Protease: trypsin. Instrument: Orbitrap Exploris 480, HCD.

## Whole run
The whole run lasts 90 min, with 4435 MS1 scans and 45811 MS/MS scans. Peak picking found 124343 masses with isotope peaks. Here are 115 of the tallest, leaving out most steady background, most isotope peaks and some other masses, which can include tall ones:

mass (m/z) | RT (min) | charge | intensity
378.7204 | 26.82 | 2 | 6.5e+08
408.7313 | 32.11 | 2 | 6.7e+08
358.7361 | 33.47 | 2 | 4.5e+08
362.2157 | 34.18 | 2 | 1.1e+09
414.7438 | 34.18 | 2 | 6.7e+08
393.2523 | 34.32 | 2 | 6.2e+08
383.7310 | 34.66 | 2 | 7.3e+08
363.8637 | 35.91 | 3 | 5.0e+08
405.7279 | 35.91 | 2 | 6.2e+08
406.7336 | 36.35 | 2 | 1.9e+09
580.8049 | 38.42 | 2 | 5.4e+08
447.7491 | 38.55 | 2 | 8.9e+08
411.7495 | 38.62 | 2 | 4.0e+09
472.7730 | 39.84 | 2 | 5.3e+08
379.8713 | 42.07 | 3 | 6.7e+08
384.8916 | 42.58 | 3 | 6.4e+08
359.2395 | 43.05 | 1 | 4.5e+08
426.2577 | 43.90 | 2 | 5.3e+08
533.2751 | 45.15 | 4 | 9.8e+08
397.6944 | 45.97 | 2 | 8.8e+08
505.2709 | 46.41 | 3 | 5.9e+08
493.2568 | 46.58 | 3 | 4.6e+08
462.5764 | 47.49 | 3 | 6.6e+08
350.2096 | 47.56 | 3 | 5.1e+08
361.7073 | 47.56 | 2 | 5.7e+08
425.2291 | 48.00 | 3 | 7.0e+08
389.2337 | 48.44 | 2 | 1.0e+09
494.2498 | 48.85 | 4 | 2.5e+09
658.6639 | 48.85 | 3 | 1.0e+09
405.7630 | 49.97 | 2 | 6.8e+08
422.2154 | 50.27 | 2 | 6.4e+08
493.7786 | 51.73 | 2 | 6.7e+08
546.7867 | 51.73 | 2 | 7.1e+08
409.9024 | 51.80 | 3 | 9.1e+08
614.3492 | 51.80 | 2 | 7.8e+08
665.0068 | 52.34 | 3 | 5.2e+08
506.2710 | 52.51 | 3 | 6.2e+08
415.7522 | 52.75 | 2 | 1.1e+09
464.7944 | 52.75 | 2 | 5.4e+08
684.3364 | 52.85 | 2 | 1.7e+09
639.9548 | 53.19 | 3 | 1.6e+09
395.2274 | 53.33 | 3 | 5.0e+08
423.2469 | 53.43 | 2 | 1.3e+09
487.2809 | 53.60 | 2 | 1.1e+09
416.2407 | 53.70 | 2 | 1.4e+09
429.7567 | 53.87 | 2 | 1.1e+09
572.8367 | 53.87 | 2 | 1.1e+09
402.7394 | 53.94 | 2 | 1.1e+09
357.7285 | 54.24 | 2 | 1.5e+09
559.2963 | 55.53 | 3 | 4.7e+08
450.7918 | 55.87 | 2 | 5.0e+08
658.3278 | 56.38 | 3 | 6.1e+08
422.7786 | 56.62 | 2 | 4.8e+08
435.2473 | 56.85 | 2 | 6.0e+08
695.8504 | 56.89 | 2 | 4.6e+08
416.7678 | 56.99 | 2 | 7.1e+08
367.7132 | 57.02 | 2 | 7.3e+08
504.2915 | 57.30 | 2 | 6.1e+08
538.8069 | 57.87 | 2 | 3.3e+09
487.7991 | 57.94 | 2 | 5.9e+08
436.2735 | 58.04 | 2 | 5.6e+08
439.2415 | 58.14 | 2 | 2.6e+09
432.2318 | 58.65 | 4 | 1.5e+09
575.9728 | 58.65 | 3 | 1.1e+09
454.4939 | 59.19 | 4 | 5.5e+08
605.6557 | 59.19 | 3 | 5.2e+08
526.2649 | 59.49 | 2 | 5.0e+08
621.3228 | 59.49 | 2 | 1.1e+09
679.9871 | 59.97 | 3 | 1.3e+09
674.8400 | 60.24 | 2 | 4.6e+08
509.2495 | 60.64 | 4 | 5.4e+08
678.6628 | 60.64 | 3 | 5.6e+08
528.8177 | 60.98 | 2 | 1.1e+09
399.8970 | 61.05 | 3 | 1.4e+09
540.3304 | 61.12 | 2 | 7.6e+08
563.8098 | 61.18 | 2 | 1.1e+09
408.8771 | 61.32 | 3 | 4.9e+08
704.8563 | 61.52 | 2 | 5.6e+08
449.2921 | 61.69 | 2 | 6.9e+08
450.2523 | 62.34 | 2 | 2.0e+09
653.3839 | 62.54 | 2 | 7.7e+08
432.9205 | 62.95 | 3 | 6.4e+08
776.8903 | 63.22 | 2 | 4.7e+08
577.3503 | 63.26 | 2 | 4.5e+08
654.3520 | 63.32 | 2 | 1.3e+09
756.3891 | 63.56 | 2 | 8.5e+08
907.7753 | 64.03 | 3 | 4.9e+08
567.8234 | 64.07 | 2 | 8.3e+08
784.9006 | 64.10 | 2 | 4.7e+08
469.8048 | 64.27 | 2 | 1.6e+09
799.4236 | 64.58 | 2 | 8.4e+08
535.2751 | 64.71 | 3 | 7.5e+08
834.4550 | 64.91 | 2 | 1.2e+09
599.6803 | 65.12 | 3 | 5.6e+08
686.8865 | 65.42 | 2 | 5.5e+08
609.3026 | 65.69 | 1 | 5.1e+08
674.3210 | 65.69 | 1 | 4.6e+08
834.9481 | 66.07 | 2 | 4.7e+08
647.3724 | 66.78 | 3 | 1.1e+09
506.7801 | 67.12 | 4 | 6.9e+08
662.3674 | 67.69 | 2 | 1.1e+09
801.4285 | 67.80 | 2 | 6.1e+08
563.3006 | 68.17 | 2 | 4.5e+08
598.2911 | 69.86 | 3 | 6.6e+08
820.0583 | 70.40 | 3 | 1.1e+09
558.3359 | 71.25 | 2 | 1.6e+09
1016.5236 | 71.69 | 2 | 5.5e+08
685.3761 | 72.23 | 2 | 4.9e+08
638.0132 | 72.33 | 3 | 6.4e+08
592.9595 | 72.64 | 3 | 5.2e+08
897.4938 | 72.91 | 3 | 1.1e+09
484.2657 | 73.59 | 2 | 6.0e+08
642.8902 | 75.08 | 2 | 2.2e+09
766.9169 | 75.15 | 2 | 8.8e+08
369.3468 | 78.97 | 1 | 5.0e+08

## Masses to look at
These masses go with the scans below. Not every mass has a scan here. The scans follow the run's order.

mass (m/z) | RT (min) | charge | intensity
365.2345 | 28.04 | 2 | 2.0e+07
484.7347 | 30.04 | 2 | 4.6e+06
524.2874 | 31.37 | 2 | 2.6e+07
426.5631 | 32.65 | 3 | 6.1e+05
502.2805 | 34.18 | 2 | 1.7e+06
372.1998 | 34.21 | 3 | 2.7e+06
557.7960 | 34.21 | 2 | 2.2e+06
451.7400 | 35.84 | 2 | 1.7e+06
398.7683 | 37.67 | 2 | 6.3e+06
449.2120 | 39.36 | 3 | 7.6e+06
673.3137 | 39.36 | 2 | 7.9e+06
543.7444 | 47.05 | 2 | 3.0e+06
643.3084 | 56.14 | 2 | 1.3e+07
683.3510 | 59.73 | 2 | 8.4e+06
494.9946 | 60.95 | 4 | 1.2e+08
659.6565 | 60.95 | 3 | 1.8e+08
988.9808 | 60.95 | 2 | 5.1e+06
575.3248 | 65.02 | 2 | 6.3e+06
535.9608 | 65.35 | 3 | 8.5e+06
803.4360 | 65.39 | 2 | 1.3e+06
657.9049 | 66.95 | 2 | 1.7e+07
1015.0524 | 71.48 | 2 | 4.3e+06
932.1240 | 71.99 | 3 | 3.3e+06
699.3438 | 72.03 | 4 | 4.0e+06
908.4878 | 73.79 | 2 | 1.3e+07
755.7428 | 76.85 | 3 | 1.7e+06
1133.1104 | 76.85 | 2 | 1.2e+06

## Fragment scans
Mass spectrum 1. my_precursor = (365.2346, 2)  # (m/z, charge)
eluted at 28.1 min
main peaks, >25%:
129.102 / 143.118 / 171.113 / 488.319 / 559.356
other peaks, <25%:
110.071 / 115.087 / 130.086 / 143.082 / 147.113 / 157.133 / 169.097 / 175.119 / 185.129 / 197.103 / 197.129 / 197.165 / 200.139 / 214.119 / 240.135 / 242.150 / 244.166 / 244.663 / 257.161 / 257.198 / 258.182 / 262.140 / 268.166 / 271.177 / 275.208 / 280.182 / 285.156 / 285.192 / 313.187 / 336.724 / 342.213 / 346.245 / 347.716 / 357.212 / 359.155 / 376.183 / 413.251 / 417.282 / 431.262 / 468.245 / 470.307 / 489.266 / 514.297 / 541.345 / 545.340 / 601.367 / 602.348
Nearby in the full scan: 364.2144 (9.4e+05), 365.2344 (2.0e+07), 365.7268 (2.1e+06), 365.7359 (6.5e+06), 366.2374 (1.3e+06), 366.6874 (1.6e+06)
Ranked matches: {"GLAAAAKK": 0.99}
Annotated peaks: 115.087 [int. AA-CO] | 129.102 [y1-H2O] | 130.086 [y1-NH3] | 143.082 [int. AA] | 143.118 [a2] | 147.113 [y1] | 157.133 [int. LA-CO] | 171.113 [b2] | 185.129 [int. LA] | 200.139 [int. AK] | 214.119 [int. AAA] | 242.150 [b3] | 244.663 [y5^2] | 257.198 [y2-H2O] | 258.182 [y2-NH3] | 271.177 [int. AAK] | 275.208 [y2] | 280.182 [y6^2] | 285.156 [int. AAAA] | 285.192 [a4] | 313.187 [b4] | 336.724 [y7^2] | 342.213 [int. AAAK] | 346.245 [y3] | 417.282 [y4] | 488.319 [y5] | 559.356 [y6]

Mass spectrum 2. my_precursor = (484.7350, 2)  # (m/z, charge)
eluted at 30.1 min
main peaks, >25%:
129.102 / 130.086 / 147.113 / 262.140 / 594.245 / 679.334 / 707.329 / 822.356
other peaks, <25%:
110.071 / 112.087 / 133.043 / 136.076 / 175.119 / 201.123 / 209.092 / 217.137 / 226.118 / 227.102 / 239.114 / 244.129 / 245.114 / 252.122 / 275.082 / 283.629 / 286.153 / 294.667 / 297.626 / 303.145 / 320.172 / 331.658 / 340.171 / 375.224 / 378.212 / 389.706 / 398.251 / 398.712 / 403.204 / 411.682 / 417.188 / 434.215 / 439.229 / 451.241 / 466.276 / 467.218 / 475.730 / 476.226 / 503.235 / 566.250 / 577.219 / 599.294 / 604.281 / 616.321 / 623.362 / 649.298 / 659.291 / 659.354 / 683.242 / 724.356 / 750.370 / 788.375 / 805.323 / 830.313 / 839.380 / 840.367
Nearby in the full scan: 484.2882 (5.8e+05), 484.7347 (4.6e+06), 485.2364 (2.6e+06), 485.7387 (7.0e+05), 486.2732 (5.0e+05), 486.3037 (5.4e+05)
Ranked matches: {"YRNC[Carbamidomethyl]IDK": 0.99}
Annotated peaks: 112.087 [immonium R-NH3] | 129.102 [y1-H2O] | 130.086 [y1-NH3] | 133.043 [immonium C(cam)] | 136.076 [immonium Y] | 147.113 [y1] | 244.129 [y2-H2O] | 245.114 [y2-NH3] | 262.140 [y2] | 275.082 [int. NC[Carbamidomethyl]] | 297.626 [b4^2] | 303.145 [b2-NH3] | 320.172 [b2] | 375.224 [y3] | 403.204 [y6^2] | 411.682 [b6^2] | 417.188 [b3-NH3] | 434.215 [b3] | 475.730 [p-H2O^2] | 476.226 [p-NH3^2] | 566.250 [a4] | 577.219 [b4-NH3] | 594.245 [b4] | 649.298 [y5] | 679.334 [a5] | 707.329 [b5] | 788.375 [y6-NH3] | 805.323 [b6-NH3] | 822.356 [b6]

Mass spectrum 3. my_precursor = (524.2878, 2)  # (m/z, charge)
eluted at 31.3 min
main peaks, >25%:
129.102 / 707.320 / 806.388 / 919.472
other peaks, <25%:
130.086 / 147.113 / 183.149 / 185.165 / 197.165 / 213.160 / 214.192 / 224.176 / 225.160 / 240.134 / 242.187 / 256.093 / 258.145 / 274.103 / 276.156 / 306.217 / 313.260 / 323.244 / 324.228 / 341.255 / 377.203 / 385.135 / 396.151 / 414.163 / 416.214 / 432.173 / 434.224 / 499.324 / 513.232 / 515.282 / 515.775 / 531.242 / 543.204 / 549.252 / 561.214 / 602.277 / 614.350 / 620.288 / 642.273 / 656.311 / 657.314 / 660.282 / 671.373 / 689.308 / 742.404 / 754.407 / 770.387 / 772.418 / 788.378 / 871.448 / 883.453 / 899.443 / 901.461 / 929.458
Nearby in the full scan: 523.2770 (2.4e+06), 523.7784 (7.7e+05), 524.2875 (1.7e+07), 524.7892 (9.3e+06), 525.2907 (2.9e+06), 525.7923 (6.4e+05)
Ranked matches: {"KLVSADGTEK": 0.99}
Annotated peaks: 129.102 [y1-H2O] | 130.086 [y1-NH3] | 147.113 [y1] | 185.165 [int. LV-CO] | 213.160 [int. LV] | 214.192 [a2] | 224.176 [b2-H2O] | 225.160 [b2-NH3] | 242.187 [b2] | 256.093 [int. SAD-H2O] | 258.145 [y2-H2O] | 274.103 [int. SAD] | 276.156 [y2] | 313.260 [a3] | 323.244 [b3-H2O] | 324.228 [b3-NH3] | 341.255 [b3] | 377.203 [y3] | 416.214 [y4-H2O] | 434.224 [y4] | 499.324 [b5] | 515.282 [p-H2O^2] | 515.775 [p-NH3^2] | 531.242 [y5-H2O] | 549.252 [y5] | 602.277 [y6-H2O] | 614.350 [b6] | 620.288 [y6] | 671.373 [b7] | 689.308 [y7-H2O] | 707.320 [y7] | 754.407 [b8-H2O] | 772.418 [b8] | 788.378 [y8-H2O] | 806.388 [y8] | 883.453 [b9-H2O] | 901.461 [b9] | 919.472 [y9]

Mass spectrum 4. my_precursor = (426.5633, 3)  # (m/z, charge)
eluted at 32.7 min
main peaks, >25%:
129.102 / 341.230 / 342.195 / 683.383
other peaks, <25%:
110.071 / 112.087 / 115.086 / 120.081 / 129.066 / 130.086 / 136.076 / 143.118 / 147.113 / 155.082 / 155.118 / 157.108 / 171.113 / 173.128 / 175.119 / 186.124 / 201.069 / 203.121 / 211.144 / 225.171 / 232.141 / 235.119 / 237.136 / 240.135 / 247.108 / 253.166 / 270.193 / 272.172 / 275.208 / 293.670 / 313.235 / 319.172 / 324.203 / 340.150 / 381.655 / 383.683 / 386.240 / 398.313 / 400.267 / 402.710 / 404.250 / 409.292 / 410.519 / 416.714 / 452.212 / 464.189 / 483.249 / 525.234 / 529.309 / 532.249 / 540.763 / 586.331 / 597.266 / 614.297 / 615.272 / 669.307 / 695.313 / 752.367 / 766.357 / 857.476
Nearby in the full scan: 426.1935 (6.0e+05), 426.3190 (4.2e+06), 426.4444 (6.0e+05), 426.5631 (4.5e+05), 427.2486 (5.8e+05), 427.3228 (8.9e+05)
Ranked matches: {"EYKPNEIEKK": 0.75}
Annotated peaks: 129.102 [y1-H2O] | 130.086 [y1-NH3] | 136.076 [immonium Y] | 147.113 [y1] | 275.208 [y2] | 386.240 [y3-H2O] | 404.250 [y3] | 614.297 [b5-H2O] | 615.272 [b5-NH3] | 857.476 [y7]

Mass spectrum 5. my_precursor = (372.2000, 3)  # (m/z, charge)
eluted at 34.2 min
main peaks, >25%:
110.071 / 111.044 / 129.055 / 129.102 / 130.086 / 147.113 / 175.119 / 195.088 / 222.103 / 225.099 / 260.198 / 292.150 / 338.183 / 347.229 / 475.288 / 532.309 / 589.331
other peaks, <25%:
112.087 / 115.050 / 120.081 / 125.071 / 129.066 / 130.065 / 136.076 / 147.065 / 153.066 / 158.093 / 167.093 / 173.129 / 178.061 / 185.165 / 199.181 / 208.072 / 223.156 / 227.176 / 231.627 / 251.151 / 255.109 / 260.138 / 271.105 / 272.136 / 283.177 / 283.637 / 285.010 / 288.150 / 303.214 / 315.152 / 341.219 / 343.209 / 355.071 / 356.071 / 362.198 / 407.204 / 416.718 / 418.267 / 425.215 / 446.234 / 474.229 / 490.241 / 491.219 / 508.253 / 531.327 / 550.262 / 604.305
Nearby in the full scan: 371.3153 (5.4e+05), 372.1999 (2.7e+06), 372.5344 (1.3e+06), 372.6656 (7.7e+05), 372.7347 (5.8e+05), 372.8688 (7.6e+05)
Ranked matches: {"SHISTGGGASLK": 0.99}
Annotated peaks: 110.071 [immonium H] | 115.050 [int. GG] | 129.066 [int. GA] | 129.102 [y1-H2O] | 130.086 [y1-NH3] | 147.113 [y1] | 223.156 [int. HI-CO] | 225.099 [b2] | 251.151 [int. HI] | 260.198 [y2] | 338.183 [b3] | 347.229 [y3] | 407.204 [b4-H2O] | 418.267 [y4] | 425.215 [b4] | 475.288 [y5] | 508.253 [b5-H2O] | 532.309 [y6] | 589.331 [y7]

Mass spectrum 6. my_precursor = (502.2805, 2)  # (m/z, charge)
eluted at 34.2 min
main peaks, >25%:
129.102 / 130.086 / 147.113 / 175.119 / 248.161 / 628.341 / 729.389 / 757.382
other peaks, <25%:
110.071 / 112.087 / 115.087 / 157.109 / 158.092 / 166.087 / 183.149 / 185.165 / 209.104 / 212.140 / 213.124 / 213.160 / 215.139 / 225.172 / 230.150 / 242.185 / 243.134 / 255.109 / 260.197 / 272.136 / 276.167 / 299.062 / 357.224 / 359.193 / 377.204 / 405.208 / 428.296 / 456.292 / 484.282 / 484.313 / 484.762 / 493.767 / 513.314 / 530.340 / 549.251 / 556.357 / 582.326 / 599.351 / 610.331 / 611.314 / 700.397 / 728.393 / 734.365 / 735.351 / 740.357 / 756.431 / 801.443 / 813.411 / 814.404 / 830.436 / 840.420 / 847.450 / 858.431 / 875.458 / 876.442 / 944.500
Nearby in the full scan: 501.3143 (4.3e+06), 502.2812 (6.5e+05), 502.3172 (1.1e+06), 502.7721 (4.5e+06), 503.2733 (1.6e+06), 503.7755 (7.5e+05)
Ranked matches: {"RIITDETR": 0.98}
Annotated peaks: 112.087 [immonium R-NH3] | 157.109 [y1-H2O] | 158.092 [y1-NH3] | 175.119 [y1] | 276.167 [y2] | 405.208 [y3] | 493.767 [p-NH3^2] | 582.326 [b5-NH3] | 599.351 [b5] | 700.397 [a6] | 728.393 [b6] | 734.365 [y6] | 847.450 [y7]

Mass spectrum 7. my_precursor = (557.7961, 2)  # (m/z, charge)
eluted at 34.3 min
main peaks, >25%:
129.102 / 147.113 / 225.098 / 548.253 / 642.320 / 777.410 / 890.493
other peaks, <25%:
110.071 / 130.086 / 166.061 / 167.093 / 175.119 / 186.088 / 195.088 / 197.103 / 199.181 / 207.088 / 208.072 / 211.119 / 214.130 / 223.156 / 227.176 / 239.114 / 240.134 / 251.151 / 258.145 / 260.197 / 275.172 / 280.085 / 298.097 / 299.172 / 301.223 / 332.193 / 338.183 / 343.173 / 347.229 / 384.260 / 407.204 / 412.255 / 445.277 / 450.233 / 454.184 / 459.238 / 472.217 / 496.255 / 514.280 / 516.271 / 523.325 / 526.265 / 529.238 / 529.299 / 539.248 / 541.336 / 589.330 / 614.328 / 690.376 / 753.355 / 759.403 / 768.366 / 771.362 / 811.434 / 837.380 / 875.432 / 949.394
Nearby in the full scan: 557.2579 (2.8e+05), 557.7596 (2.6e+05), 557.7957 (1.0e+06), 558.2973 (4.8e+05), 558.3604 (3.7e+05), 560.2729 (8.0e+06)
Same neutral mass as scan 5, in a different charge state and at about the same time. Shared peaks include scan 5's b2, b3, y1, y2, y3 and y7.
Ranked matches: {"SHISTGGGASLK": 0.99}
Annotated peaks: 110.071 [immonium H] | 129.102 [y1-H2O] | 130.086 [y1-NH3] | 147.113 [y1] | 186.088 [int. GGA] | 197.103 [a2] | 207.088 [b2-H2O] | 223.156 [int. HI-CO] | 225.098 [b2] | 251.151 [int. HI] | 258.145 [y6-NH3^2] | 260.197 [y2] | 338.183 [b3] | 347.229 [y3] | 407.204 [b4-H2O] | 514.280 [y11^2] | 526.265 [b5] | 589.330 [y7] | 690.376 [y8] | 759.403 [y9-H2O] | 768.366 [b9] | 777.410 [y9] | 837.380 [b10-H2O] | 890.493 [y10]

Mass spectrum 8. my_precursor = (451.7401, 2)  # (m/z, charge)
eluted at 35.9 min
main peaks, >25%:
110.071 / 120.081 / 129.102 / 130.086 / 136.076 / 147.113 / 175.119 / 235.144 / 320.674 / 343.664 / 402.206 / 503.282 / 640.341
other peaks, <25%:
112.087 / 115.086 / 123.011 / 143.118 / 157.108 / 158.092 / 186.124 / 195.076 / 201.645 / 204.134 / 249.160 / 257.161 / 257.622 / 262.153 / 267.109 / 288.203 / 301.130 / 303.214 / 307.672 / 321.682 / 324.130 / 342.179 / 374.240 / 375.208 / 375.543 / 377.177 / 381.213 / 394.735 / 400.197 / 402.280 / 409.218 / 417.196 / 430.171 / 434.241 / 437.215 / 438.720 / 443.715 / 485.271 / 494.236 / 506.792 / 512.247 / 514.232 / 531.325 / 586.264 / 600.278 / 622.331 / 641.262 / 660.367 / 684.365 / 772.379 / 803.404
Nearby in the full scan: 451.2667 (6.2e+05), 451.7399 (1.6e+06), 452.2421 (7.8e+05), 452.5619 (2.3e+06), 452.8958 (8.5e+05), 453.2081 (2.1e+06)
Ranked matches: {"VYHEGLGK": 0.99}
Annotated peaks: 110.071 [immonium H] | 129.102 [y1-H2O] | 130.086 [y1-NH3] | 136.076 [immonium Y] | 147.113 [y1] | 186.124 [y2-H2O] | 204.134 [y2] | 235.144 [a2] | 267.109 [int. HE] | 301.130 [int. YH] | 320.674 [y6^2] | 324.130 [int. HEG] | 374.240 [y4] | 400.197 [b3] | 402.206 [y7^2] | 430.171 [int. YHE] | 437.215 [int. HEGL] | 485.271 [y5-H2O] | 503.282 [y5] | 586.264 [b5] | 622.331 [y6-H2O] | 640.341 [y6] | 803.404 [y7]

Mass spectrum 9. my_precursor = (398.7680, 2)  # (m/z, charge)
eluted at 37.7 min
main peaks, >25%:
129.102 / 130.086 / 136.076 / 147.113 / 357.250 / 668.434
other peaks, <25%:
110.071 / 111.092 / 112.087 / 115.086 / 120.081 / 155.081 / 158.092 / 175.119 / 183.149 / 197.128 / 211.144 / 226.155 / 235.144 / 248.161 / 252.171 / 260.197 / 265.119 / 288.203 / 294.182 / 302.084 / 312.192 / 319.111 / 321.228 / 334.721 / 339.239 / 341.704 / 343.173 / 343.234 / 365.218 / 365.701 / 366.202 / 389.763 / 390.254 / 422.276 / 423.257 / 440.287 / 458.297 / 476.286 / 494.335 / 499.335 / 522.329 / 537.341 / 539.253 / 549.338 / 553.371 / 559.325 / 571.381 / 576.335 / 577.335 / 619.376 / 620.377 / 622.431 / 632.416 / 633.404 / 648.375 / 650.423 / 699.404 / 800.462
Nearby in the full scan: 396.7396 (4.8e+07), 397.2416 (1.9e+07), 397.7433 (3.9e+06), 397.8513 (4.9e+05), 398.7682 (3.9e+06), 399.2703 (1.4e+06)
Ranked matches: {"KPLTPLK": 0.99}
Annotated peaks: 129.102 [y1-H2O] | 130.086 [y1-NH3] | 147.113 [y1] | 183.149 [int. PL-CO] | 211.144 [int. PL] | 226.155 [b2] | 260.197 [y2] | 294.182 [int. PLT-H2O] | 312.192 [int. PLT] | 321.228 [b3-H2O] | 334.721 [y6^2] | 339.239 [b3] | 357.250 [y3] | 389.763 [p-H2O^2] | 390.254 [p-NH3^2] | 422.276 [b4-H2O] | 423.257 [b4-NH3] | 440.287 [b4] | 458.297 [y4] | 522.329 [int. PLTPL] | 537.341 [b5] | 553.371 [y5-H2O] | 571.381 [y5] | 622.431 [a6] | 632.416 [b6-H2O] | 650.423 [b6] | 668.434 [y6]

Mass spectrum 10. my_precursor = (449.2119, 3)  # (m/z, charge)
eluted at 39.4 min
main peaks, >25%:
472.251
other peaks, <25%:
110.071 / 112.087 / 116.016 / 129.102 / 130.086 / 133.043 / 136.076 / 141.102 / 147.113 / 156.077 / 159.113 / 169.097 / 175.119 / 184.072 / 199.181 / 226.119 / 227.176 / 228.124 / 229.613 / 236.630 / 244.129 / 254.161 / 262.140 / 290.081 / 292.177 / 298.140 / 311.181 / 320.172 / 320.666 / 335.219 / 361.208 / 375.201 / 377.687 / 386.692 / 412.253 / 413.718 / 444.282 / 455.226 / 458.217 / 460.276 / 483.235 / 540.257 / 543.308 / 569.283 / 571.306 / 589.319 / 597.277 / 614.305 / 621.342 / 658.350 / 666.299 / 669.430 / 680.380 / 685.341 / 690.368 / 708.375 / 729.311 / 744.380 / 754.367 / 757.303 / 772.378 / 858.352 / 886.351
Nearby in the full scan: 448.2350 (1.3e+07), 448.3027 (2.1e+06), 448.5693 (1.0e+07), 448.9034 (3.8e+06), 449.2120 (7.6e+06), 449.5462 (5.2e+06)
Ranked matches: {"RYYGGC[Carbamidomethyl]EVVDK": 0.99}
Annotated peaks: 112.087 [immonium R-NH3] | 129.102 [y1-H2O] | 130.086 [y1-NH3] | 133.043 [immonium C(cam)] | 136.076 [immonium Y] | 147.113 [y1] | 244.129 [y2-H2O] | 262.140 [y2] | 292.177 [a2] | 320.172 [b2] | 361.208 [y3] | 460.276 [y4] | 483.235 [b3] | 540.257 [b4] | 569.283 [a5] | 571.306 [y5-H2O] | 589.319 [y5] | 597.277 [b5] | 729.311 [a6] | 757.303 [b6] | 858.352 [a7] | 886.351 [b7]
Probable second peptide in the scan: RPGM[Oxidation]INSVPAER (3+), giving 175.119 [y1] | 254.161 [b2] | 311.181 [b3] | 375.201 [y3] | 458.217 [b4] | 472.251 [y4] | 658.350 [y6] | 685.341 [b6] | 772.378 [b7]

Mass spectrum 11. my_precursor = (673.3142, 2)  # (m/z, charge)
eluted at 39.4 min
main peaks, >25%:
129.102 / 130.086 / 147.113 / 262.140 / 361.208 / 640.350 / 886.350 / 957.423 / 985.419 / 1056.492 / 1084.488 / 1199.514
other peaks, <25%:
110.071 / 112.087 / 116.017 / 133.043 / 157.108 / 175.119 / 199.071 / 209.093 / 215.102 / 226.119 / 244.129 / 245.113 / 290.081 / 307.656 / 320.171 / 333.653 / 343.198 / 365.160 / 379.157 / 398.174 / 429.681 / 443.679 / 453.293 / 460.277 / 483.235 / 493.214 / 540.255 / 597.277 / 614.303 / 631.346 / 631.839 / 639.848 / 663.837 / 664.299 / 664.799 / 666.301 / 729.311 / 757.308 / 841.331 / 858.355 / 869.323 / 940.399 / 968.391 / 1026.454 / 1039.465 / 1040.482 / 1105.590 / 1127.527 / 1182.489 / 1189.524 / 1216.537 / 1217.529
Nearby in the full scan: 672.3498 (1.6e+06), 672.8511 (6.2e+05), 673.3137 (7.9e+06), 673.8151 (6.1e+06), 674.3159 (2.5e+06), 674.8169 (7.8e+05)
The same neutral mass as scan 10, at another charge and at about the same time. Recurring here: scan 10's b4, b5, b6, b7, y1, y2, y3 and y4.
Ranked matches: {"RYYGGC[Carbamidomethyl]EVVDK": 0.99}
Annotated peaks: 112.087 [immonium R-NH3] | 129.102 [y1-H2O] | 130.086 [y1-NH3] | 133.043 [immonium C(cam)] | 147.113 [y1] | 215.102 [int. VD] | 244.129 [y2-H2O] | 245.113 [y2-NH3] | 262.140 [y2] | 290.081 [int. C[Carbamidomethyl]E] | 320.171 [b2] | 343.198 [y3-H2O] | 361.208 [y3] | 379.157 [b6^2] | 443.679 [b7^2] | 460.277 [y4] | 483.235 [b3] | 493.214 [b8^2] | 540.255 [b4] | 597.277 [b5] | 664.799 [p-NH3^2] | 729.311 [a6] | 757.308 [b6] | 858.355 [a7] | 869.323 [b7-NH3] | 886.350 [b7] | 957.423 [a8] | 968.391 [b8-NH3] | 985.419 [b8] | 1026.454 [y9] | 1056.492 [a9] | 1084.488 [b9] | 1182.489 [b10-NH3] | 1189.524 [y10] | 1199.514 [b10]

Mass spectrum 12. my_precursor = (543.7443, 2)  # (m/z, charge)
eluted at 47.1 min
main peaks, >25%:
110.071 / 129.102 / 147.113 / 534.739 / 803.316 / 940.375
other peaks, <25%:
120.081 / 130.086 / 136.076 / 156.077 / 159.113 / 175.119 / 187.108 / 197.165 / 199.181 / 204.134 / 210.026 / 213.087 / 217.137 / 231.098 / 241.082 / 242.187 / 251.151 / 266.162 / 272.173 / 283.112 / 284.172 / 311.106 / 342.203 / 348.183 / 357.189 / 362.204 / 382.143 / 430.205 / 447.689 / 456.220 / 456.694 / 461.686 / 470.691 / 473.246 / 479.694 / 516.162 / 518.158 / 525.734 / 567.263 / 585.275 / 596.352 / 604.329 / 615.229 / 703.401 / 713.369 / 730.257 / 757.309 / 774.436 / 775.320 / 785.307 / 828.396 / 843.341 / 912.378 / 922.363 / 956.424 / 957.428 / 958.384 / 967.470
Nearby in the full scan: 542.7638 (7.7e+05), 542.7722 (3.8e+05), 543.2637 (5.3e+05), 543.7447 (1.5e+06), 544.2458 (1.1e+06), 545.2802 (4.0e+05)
Ranked matches: {"EEDSRGEHK": 0.98}
Annotated peaks: 110.071 [immonium H] | 129.102 [y1-H2O] | 130.086 [y1-NH3] | 147.113 [y1] | 231.098 [a2] | 241.082 [b2-H2O] | 266.162 [y2-H2O] | 284.172 [y2] | 348.183 [y6-H2O^2] | 357.189 [y6^2] | 430.205 [int. SRGE] | 461.686 [b8-H2O^2] | 470.691 [b8^2] | 534.739 [p-H2O^2] | 713.369 [y6] | 775.320 [a7] | 785.307 [b7-H2O] | 803.316 [b7] | 828.396 [y7] | 912.378 [a8] | 922.363 [b8-H2O] | 940.375 [b8]

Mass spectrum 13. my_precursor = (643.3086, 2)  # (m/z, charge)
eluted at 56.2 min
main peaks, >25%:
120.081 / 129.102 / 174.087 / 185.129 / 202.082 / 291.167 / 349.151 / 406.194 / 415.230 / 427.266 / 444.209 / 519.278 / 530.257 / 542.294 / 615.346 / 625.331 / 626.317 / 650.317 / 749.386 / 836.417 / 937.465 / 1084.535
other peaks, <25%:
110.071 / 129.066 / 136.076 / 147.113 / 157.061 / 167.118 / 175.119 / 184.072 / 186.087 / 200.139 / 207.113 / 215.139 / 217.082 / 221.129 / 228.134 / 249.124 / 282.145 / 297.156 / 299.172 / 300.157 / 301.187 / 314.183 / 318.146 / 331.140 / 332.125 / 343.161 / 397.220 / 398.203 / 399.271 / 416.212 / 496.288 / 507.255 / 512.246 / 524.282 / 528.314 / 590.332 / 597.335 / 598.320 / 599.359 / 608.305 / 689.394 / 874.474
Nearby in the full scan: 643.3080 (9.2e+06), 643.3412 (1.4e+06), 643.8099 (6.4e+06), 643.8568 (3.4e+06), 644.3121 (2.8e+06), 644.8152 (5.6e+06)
Ranked matches: {"NSFTSVMIDGSK": 0.99}
Annotated peaks: 120.081 [immonium F] | 129.102 [y1-H2O] | 147.113 [y1] | 174.087 [a2] | 184.072 [b2-H2O] | 202.082 [b2] | 291.167 [y3] | 318.146 [int. SVM] | 331.140 [b3-H2O] | 332.125 [b3-NH3] | 349.151 [b3] | 406.194 [y4] | 519.278 [y5] | 650.317 [y6] | 749.386 [y7] | 836.417 [y8] | 937.465 [y9] | 1084.535 [y10]
Probable second peptide in the scan: ELGLGQVATVSGR (2+), giving 175.119 [y1] | 300.157 [b3] | 598.320 [b6] | 689.394 [y7] | 874.474 [y9]

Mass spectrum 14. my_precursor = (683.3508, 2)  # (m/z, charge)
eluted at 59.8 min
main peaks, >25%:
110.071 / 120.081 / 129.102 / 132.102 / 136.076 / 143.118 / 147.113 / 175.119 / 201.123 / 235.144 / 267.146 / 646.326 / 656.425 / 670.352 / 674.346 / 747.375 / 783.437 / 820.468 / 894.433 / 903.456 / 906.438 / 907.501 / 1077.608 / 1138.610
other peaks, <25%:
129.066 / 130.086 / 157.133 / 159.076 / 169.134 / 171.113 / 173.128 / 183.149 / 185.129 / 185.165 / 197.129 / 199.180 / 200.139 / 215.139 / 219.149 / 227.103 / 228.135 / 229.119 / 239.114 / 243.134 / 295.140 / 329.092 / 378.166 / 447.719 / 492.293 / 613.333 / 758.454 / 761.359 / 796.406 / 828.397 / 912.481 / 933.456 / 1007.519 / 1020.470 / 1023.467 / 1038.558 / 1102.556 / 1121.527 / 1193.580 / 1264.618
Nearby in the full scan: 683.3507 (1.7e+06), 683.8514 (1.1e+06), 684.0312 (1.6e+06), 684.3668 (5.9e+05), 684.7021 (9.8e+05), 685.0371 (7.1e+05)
Ranked matches: {"QC[Carbamidomethyl]GISGGTIFLGR": 0.90}
Annotated peaks: 120.081 [immonium F] | 175.119 [y1] | 329.092 [b3-NH3] | 492.293 [y4] | 674.346 [p-H2O^2] | 820.468 [y8] | 907.501 [y9] | 1077.608 [y11]

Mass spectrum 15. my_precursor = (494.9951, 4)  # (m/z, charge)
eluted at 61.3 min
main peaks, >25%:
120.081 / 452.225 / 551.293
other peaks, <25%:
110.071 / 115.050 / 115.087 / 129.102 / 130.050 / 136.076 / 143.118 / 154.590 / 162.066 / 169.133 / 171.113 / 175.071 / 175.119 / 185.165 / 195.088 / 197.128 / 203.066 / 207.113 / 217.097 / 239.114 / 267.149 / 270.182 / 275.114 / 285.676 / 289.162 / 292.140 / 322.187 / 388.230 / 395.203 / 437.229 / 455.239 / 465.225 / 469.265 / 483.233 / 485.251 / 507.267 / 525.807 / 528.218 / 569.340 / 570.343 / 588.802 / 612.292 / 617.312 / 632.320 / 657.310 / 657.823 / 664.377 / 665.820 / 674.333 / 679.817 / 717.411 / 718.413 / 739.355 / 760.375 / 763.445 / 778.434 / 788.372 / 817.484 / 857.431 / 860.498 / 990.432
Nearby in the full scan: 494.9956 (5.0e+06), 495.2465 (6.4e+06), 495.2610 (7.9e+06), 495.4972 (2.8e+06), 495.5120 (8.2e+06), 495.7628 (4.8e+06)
Ranked matches: {"HTPFFNGYRPQFYFR": 0.99}
Annotated peaks: 110.071 [immonium H] | 120.081 [immonium F] | 136.076 [immonium Y] | 175.119 [y1] | 239.114 [b2] | 322.187 [y2] | 455.239 [a4] | 465.225 [b4-H2O] | 483.233 [b4] | 485.251 [y3] | 507.267 [y7^2] | 588.802 [y8^2] | 612.292 [b5-H2O] | 617.312 [y9^2] | 632.320 [y4] | 665.820 [y10-NH3^2] | 674.333 [y10^2] | 739.355 [y11-NH3^2] | 760.375 [y5] | 857.431 [y6]

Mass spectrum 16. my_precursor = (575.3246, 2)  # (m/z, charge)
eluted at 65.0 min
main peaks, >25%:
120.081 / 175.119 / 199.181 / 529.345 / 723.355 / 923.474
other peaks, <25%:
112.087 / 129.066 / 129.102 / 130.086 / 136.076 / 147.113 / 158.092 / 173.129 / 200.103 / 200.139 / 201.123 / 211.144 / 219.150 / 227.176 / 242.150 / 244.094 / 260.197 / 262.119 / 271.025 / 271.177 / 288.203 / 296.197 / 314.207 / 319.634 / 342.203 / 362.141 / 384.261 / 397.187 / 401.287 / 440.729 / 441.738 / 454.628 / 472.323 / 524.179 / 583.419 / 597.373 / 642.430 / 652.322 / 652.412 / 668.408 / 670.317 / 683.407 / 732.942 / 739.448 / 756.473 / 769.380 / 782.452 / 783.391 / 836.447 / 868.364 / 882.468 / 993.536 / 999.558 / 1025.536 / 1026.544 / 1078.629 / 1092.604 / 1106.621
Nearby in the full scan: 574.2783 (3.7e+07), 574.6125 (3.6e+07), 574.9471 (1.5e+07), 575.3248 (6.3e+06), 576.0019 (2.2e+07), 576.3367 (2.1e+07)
Ranked matches: {"LLSIAGAYWR": 0.99}
Annotated peaks: 112.087 [immonium R-NH3] | 136.076 [immonium Y] | 158.092 [y1-NH3] | 175.119 [y1] | 199.181 [a2] | 200.103 [int. AGA] | 227.176 [b2] | 242.150 [int. IAG] | 296.197 [b3-H2O] | 314.207 [b3] | 652.322 [y5] | 723.355 [y6] | 836.447 [y7] | 923.474 [y8]

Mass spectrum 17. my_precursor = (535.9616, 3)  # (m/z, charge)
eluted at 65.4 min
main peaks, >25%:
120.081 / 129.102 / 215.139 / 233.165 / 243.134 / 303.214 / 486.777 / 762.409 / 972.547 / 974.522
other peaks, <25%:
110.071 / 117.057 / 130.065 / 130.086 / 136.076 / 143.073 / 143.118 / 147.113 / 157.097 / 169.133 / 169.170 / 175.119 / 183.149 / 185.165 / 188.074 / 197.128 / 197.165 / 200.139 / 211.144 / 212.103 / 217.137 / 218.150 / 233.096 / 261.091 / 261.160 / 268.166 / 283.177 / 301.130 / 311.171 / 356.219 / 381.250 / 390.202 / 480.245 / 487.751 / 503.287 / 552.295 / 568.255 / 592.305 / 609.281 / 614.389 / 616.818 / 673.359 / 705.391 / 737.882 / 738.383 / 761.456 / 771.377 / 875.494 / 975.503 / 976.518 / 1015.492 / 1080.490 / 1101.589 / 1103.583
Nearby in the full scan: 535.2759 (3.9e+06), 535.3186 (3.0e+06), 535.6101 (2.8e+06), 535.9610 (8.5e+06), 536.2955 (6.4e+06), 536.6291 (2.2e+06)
Ranked matches: {"FIELMPIGISSDKR": 0.99}
Annotated peaks: 120.081 [immonium F] | 175.119 [y1] | 183.149 [int. PI-CO] | 211.144 [int. PI] | 215.139 [int. IE-CO] | 233.165 [a2] | 243.134 [int. IE] | 261.160 [b2] | 268.166 [int. PIG] | 303.214 [y2] | 356.219 [int. IEL] | 381.250 [int. PIGI] | 390.202 [b3] | 486.777 [y9^2] | 503.287 [b4] | 552.295 [y10^2] | 592.305 [y5] | 673.359 [y12^2] | 705.391 [y6] | 762.409 [y7] | 875.494 [y8] | 972.547 [y9] | 1103.583 [y10]

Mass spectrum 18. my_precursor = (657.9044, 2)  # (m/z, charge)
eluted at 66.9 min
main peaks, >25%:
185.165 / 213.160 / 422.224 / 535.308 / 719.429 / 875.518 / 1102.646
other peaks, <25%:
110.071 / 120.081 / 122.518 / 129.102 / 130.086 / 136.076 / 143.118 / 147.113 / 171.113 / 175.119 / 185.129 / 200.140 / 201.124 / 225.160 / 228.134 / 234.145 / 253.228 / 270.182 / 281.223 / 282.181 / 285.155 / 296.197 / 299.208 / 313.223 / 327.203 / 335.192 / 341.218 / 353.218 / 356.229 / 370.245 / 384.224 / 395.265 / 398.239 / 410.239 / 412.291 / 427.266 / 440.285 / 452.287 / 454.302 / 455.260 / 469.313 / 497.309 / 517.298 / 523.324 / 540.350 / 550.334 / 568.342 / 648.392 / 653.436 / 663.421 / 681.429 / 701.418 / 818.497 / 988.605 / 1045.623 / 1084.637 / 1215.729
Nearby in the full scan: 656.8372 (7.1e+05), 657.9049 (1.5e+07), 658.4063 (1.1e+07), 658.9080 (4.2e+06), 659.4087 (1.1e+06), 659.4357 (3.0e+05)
Ranked matches: {"VLGGLGVAILSTSK": 0.99}
Annotated peaks: 129.102 [y1-H2O] | 130.086 [y1-NH3] | 143.118 [int. LG-CO] | 147.113 [y1] | 171.113 [int. LG] | 185.129 [int. AI] | 185.165 [a2] | 201.124 [int. LS] | 213.160 [b2] | 228.134 [int. LGG] | 234.145 [y2] | 270.182 [b3] | 285.155 [int. GGLG] | 299.208 [a4] | 327.203 [b4] | 335.192 [y3] | 341.218 [int. LGGL] | 412.291 [a5] | 422.224 [y4] | 440.285 [b5] | 469.313 [a6] | 497.309 [b6] | 517.298 [y5-H2O] | 535.308 [y5] | 648.392 [y6] | 701.418 [y7-H2O] | 719.429 [y7] | 818.497 [y8] | 875.518 [y9] | 988.605 [y10] | 1045.623 [y11] | 1084.637 [y12-H2O] | 1102.646 [y12] | 1215.729 [y13]

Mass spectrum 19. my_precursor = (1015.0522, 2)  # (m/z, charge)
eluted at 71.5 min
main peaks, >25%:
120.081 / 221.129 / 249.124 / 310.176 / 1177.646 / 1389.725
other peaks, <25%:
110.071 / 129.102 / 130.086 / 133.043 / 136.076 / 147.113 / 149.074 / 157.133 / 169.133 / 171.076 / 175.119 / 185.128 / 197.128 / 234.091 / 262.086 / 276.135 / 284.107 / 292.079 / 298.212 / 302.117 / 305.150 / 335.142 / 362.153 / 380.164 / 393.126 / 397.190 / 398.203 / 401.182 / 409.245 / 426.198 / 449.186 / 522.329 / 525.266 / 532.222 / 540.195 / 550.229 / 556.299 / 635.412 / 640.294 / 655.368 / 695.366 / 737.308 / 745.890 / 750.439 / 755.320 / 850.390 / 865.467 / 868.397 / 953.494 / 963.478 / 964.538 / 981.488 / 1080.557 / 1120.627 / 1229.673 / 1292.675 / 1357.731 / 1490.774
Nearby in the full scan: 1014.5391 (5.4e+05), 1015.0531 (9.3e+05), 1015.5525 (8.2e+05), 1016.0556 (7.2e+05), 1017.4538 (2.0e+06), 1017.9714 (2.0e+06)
Ranked matches: {"FQPVTVGAPSVEDTISILR": 0.60}
Annotated peaks: 120.081 [immonium F] | 175.119 [y1] | 276.135 [b2] | 1229.673 [y11] | 1357.731 [y13]

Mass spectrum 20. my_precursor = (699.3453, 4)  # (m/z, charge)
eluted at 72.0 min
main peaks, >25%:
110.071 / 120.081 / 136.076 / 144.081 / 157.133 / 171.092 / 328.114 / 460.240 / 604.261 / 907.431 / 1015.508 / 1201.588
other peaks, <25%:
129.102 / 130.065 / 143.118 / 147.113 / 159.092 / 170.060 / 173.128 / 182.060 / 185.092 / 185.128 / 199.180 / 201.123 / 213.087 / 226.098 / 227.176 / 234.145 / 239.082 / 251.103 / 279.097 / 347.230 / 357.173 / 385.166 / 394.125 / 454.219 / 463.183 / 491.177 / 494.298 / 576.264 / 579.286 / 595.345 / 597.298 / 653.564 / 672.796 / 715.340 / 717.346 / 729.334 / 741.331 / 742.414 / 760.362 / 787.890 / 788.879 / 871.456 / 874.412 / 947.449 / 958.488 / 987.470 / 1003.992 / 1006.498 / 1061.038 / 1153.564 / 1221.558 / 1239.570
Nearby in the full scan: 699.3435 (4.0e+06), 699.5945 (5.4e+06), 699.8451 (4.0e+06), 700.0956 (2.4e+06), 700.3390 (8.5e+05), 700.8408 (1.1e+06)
Ranked matches: {"AIPDDYLIFGDHGNLFVFYHPESK": 0.99}
Annotated peaks: 110.071 [immonium H] | 120.081 [immonium F] | 129.102 [y1-H2O] | 136.076 [immonium Y] | 147.113 [y1] | 157.133 [a2] | 185.092 [int. PD-CO] | 185.128 [b2] | 199.180 [int. LI-CO] | 213.087 [int. PD] | 227.176 [int. LI] | 234.145 [y2] | 251.103 [int. DY-CO] | 279.097 [int. DY] | 328.114 [int. PDD] | 394.125 [int. DDY] | 454.219 [y7^2] | 460.240 [y4] | 491.177 [int. PDDY] | 579.286 [y5-H2O] | 597.298 [y5] | 604.261 [int. PDDYL] | 717.346 [int. PDDYLI] | 760.362 [y6] | 787.890 [y13^2] | 907.431 [y7] | 947.449 [y16^2] | 1003.992 [y17^2] | 1006.498 [y8] | 1153.564 [y9]

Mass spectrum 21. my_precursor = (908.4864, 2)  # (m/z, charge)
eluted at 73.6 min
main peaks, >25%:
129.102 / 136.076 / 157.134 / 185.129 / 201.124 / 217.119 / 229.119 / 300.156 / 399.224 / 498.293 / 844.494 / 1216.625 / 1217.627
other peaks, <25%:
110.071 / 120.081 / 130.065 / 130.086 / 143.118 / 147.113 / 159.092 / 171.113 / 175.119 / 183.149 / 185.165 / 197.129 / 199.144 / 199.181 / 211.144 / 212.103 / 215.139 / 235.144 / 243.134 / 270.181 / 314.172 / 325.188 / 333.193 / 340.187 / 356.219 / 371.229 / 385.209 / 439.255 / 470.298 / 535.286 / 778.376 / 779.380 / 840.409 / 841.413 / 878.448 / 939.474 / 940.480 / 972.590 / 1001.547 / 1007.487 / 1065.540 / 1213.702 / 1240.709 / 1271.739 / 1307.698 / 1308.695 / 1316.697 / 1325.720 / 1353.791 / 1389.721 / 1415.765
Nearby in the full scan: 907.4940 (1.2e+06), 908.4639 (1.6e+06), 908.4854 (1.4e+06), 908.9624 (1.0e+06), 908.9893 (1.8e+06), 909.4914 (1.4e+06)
Ranked matches: unassigned

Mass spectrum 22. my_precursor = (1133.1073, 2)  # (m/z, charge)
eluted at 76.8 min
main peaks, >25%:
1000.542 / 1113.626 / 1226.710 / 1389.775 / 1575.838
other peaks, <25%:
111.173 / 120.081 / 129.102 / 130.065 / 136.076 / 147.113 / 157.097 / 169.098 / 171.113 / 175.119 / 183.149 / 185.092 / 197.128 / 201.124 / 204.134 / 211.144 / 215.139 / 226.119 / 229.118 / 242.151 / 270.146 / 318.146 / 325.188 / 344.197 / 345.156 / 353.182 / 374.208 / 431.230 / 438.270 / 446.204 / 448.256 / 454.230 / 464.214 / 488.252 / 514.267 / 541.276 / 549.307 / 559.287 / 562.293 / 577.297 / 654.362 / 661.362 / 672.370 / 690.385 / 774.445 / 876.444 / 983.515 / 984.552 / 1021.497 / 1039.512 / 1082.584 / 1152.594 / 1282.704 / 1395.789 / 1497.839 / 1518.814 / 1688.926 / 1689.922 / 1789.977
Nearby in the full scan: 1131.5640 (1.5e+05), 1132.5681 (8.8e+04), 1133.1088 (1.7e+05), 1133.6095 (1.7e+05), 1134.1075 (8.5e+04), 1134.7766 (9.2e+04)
Ranked matches: {"IGASFTIGEYILPELVSQTAR": 0.99}
Annotated peaks: 120.081 [immonium F] | 136.076 [immonium Y] | 171.113 [b2] | 175.119 [y1] | 183.149 [int. LP-CO] | 197.128 [int. TI-H2O] | 211.144 [int. LP] | 215.139 [int. TI] | 242.151 [b3] | 549.307 [a6] | 559.287 [b6-H2O] | 562.293 [y5] | 577.297 [b6] | 661.362 [y6] | 672.370 [b7-H2O] | 690.385 [b7] | 774.445 [y7] | 876.444 [b9] | 983.515 [y9-NH3] | 1000.542 [y9] | 1021.497 [b10-H2O] | 1039.512 [b10] | 1113.626 [y10] | 1152.594 [b11] | 1226.710 [y11] | 1389.775 [y12] | 1518.814 [y13] | 1575.838 [y14] | 1688.926 [y15] | 1689.922 [y15 isotope] | 1789.977 [y16]

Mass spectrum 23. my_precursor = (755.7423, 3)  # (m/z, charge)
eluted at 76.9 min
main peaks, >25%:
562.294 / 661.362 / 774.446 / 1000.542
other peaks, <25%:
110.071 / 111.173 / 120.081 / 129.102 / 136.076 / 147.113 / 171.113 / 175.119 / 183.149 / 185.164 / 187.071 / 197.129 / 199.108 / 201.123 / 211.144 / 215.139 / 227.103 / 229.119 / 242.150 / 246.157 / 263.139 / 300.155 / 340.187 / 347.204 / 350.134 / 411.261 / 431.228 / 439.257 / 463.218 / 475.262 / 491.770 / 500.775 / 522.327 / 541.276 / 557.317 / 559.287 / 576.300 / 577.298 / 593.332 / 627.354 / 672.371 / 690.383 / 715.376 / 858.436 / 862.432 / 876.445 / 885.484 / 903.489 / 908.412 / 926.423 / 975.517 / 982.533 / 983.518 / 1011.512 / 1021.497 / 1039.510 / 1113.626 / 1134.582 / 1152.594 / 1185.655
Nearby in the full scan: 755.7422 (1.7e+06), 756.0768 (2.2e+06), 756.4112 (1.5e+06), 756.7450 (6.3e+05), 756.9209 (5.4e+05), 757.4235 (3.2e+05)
Same neutral mass as scan 22, at another charge and at about the same time. The peaks in common include scan 22's b10, b11, y1, y5, y6, y7, y9 and y10.
Ranked matches: {"IGASFTIGEYILPELVSQTAR": 0.99}
Annotated peaks: 120.081 [immonium F] | 136.076 [immonium Y] | 171.113 [b2] | 175.119 [y1] | 183.149 [int. LP-CO] | 187.071 [int. GE] | 197.129 [int. TI-H2O] | 199.108 [int. PE-CO] | 211.144 [int. LP] | 215.139 [int. TI] | 227.103 [int. PE] | 242.150 [b3] | 246.157 [y2] | 300.155 [int. IGE] | 340.187 [int. LPE] | 347.204 [y3] | 350.134 [int. GEY] | 439.257 [int. PELV] | 463.218 [int. IGEY] | 475.262 [y4] | 491.770 [y9-H2O^2] | 500.775 [y9^2] | 557.317 [y10^2] | 559.287 [b6-H2O] | 562.294 [y5] | 577.298 [b6] | 661.362 [y6] | 672.371 [b7-H2O] | 690.383 [b7] | 774.446 [y7] | 858.436 [b9-H2O] | 876.445 [b9] | 885.484 [y8-H2O] | 903.489 [y8] | 982.533 [y9-H2O] | 983.518 [y9-NH3] | 1000.542 [y9] | 1011.512 [a10] | 1021.497 [b10-H2O] | 1039.510 [b10] | 1113.626 [y10] | 1134.582 [b11-H2O] | 1152.594 [b11]

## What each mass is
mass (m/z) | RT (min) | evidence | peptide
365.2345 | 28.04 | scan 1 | GLAAAAKK
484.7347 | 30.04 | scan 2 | YRNC[Carbamidomethyl]IDK
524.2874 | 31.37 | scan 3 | KLVSADGTEK
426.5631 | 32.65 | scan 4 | EYKPNEIEKK (uncertain)
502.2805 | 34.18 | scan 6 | RIITDETR
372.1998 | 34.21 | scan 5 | SHISTGGGASLK
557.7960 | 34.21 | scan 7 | SHISTGGGASLK
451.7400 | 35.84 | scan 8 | VYHEGLGK
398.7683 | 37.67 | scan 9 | KPLTPLK
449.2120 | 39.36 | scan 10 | RYYGGC[Carbamidomethyl]EVVDK
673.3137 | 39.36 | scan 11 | RYYGGC[Carbamidomethyl]EVVDK
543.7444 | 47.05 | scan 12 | EEDSRGEHK
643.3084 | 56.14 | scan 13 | NSFTSVMIDGSK
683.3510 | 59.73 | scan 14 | QC[Carbamidomethyl]GISGGTIFLGR
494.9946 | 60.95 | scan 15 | HTPFFNGYRPQFYFR
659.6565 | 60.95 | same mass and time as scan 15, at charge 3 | HTPFFNGYRPQFYFR
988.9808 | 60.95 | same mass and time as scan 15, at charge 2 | HTPFFNGYRPQFYFR
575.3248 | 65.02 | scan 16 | LLSIAGAYWR
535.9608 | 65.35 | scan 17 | FIELMPIGISSDKR
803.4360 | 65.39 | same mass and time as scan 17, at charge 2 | FIELMPIGISSDKR
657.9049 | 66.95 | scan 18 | VLGGLGVAILSTSK
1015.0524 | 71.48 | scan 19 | FQPVTVGAPSVEDTISILR (uncertain)
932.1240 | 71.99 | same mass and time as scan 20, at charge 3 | AIPDDYLIFGDHGNLFVFYHPESK
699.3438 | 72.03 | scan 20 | AIPDDYLIFGDHGNLFVFYHPESK
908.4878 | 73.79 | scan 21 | unknown
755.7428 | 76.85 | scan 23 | IGASFTIGEYILPELVSQTAR
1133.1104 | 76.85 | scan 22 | IGASFTIGEYILPELVSQTAR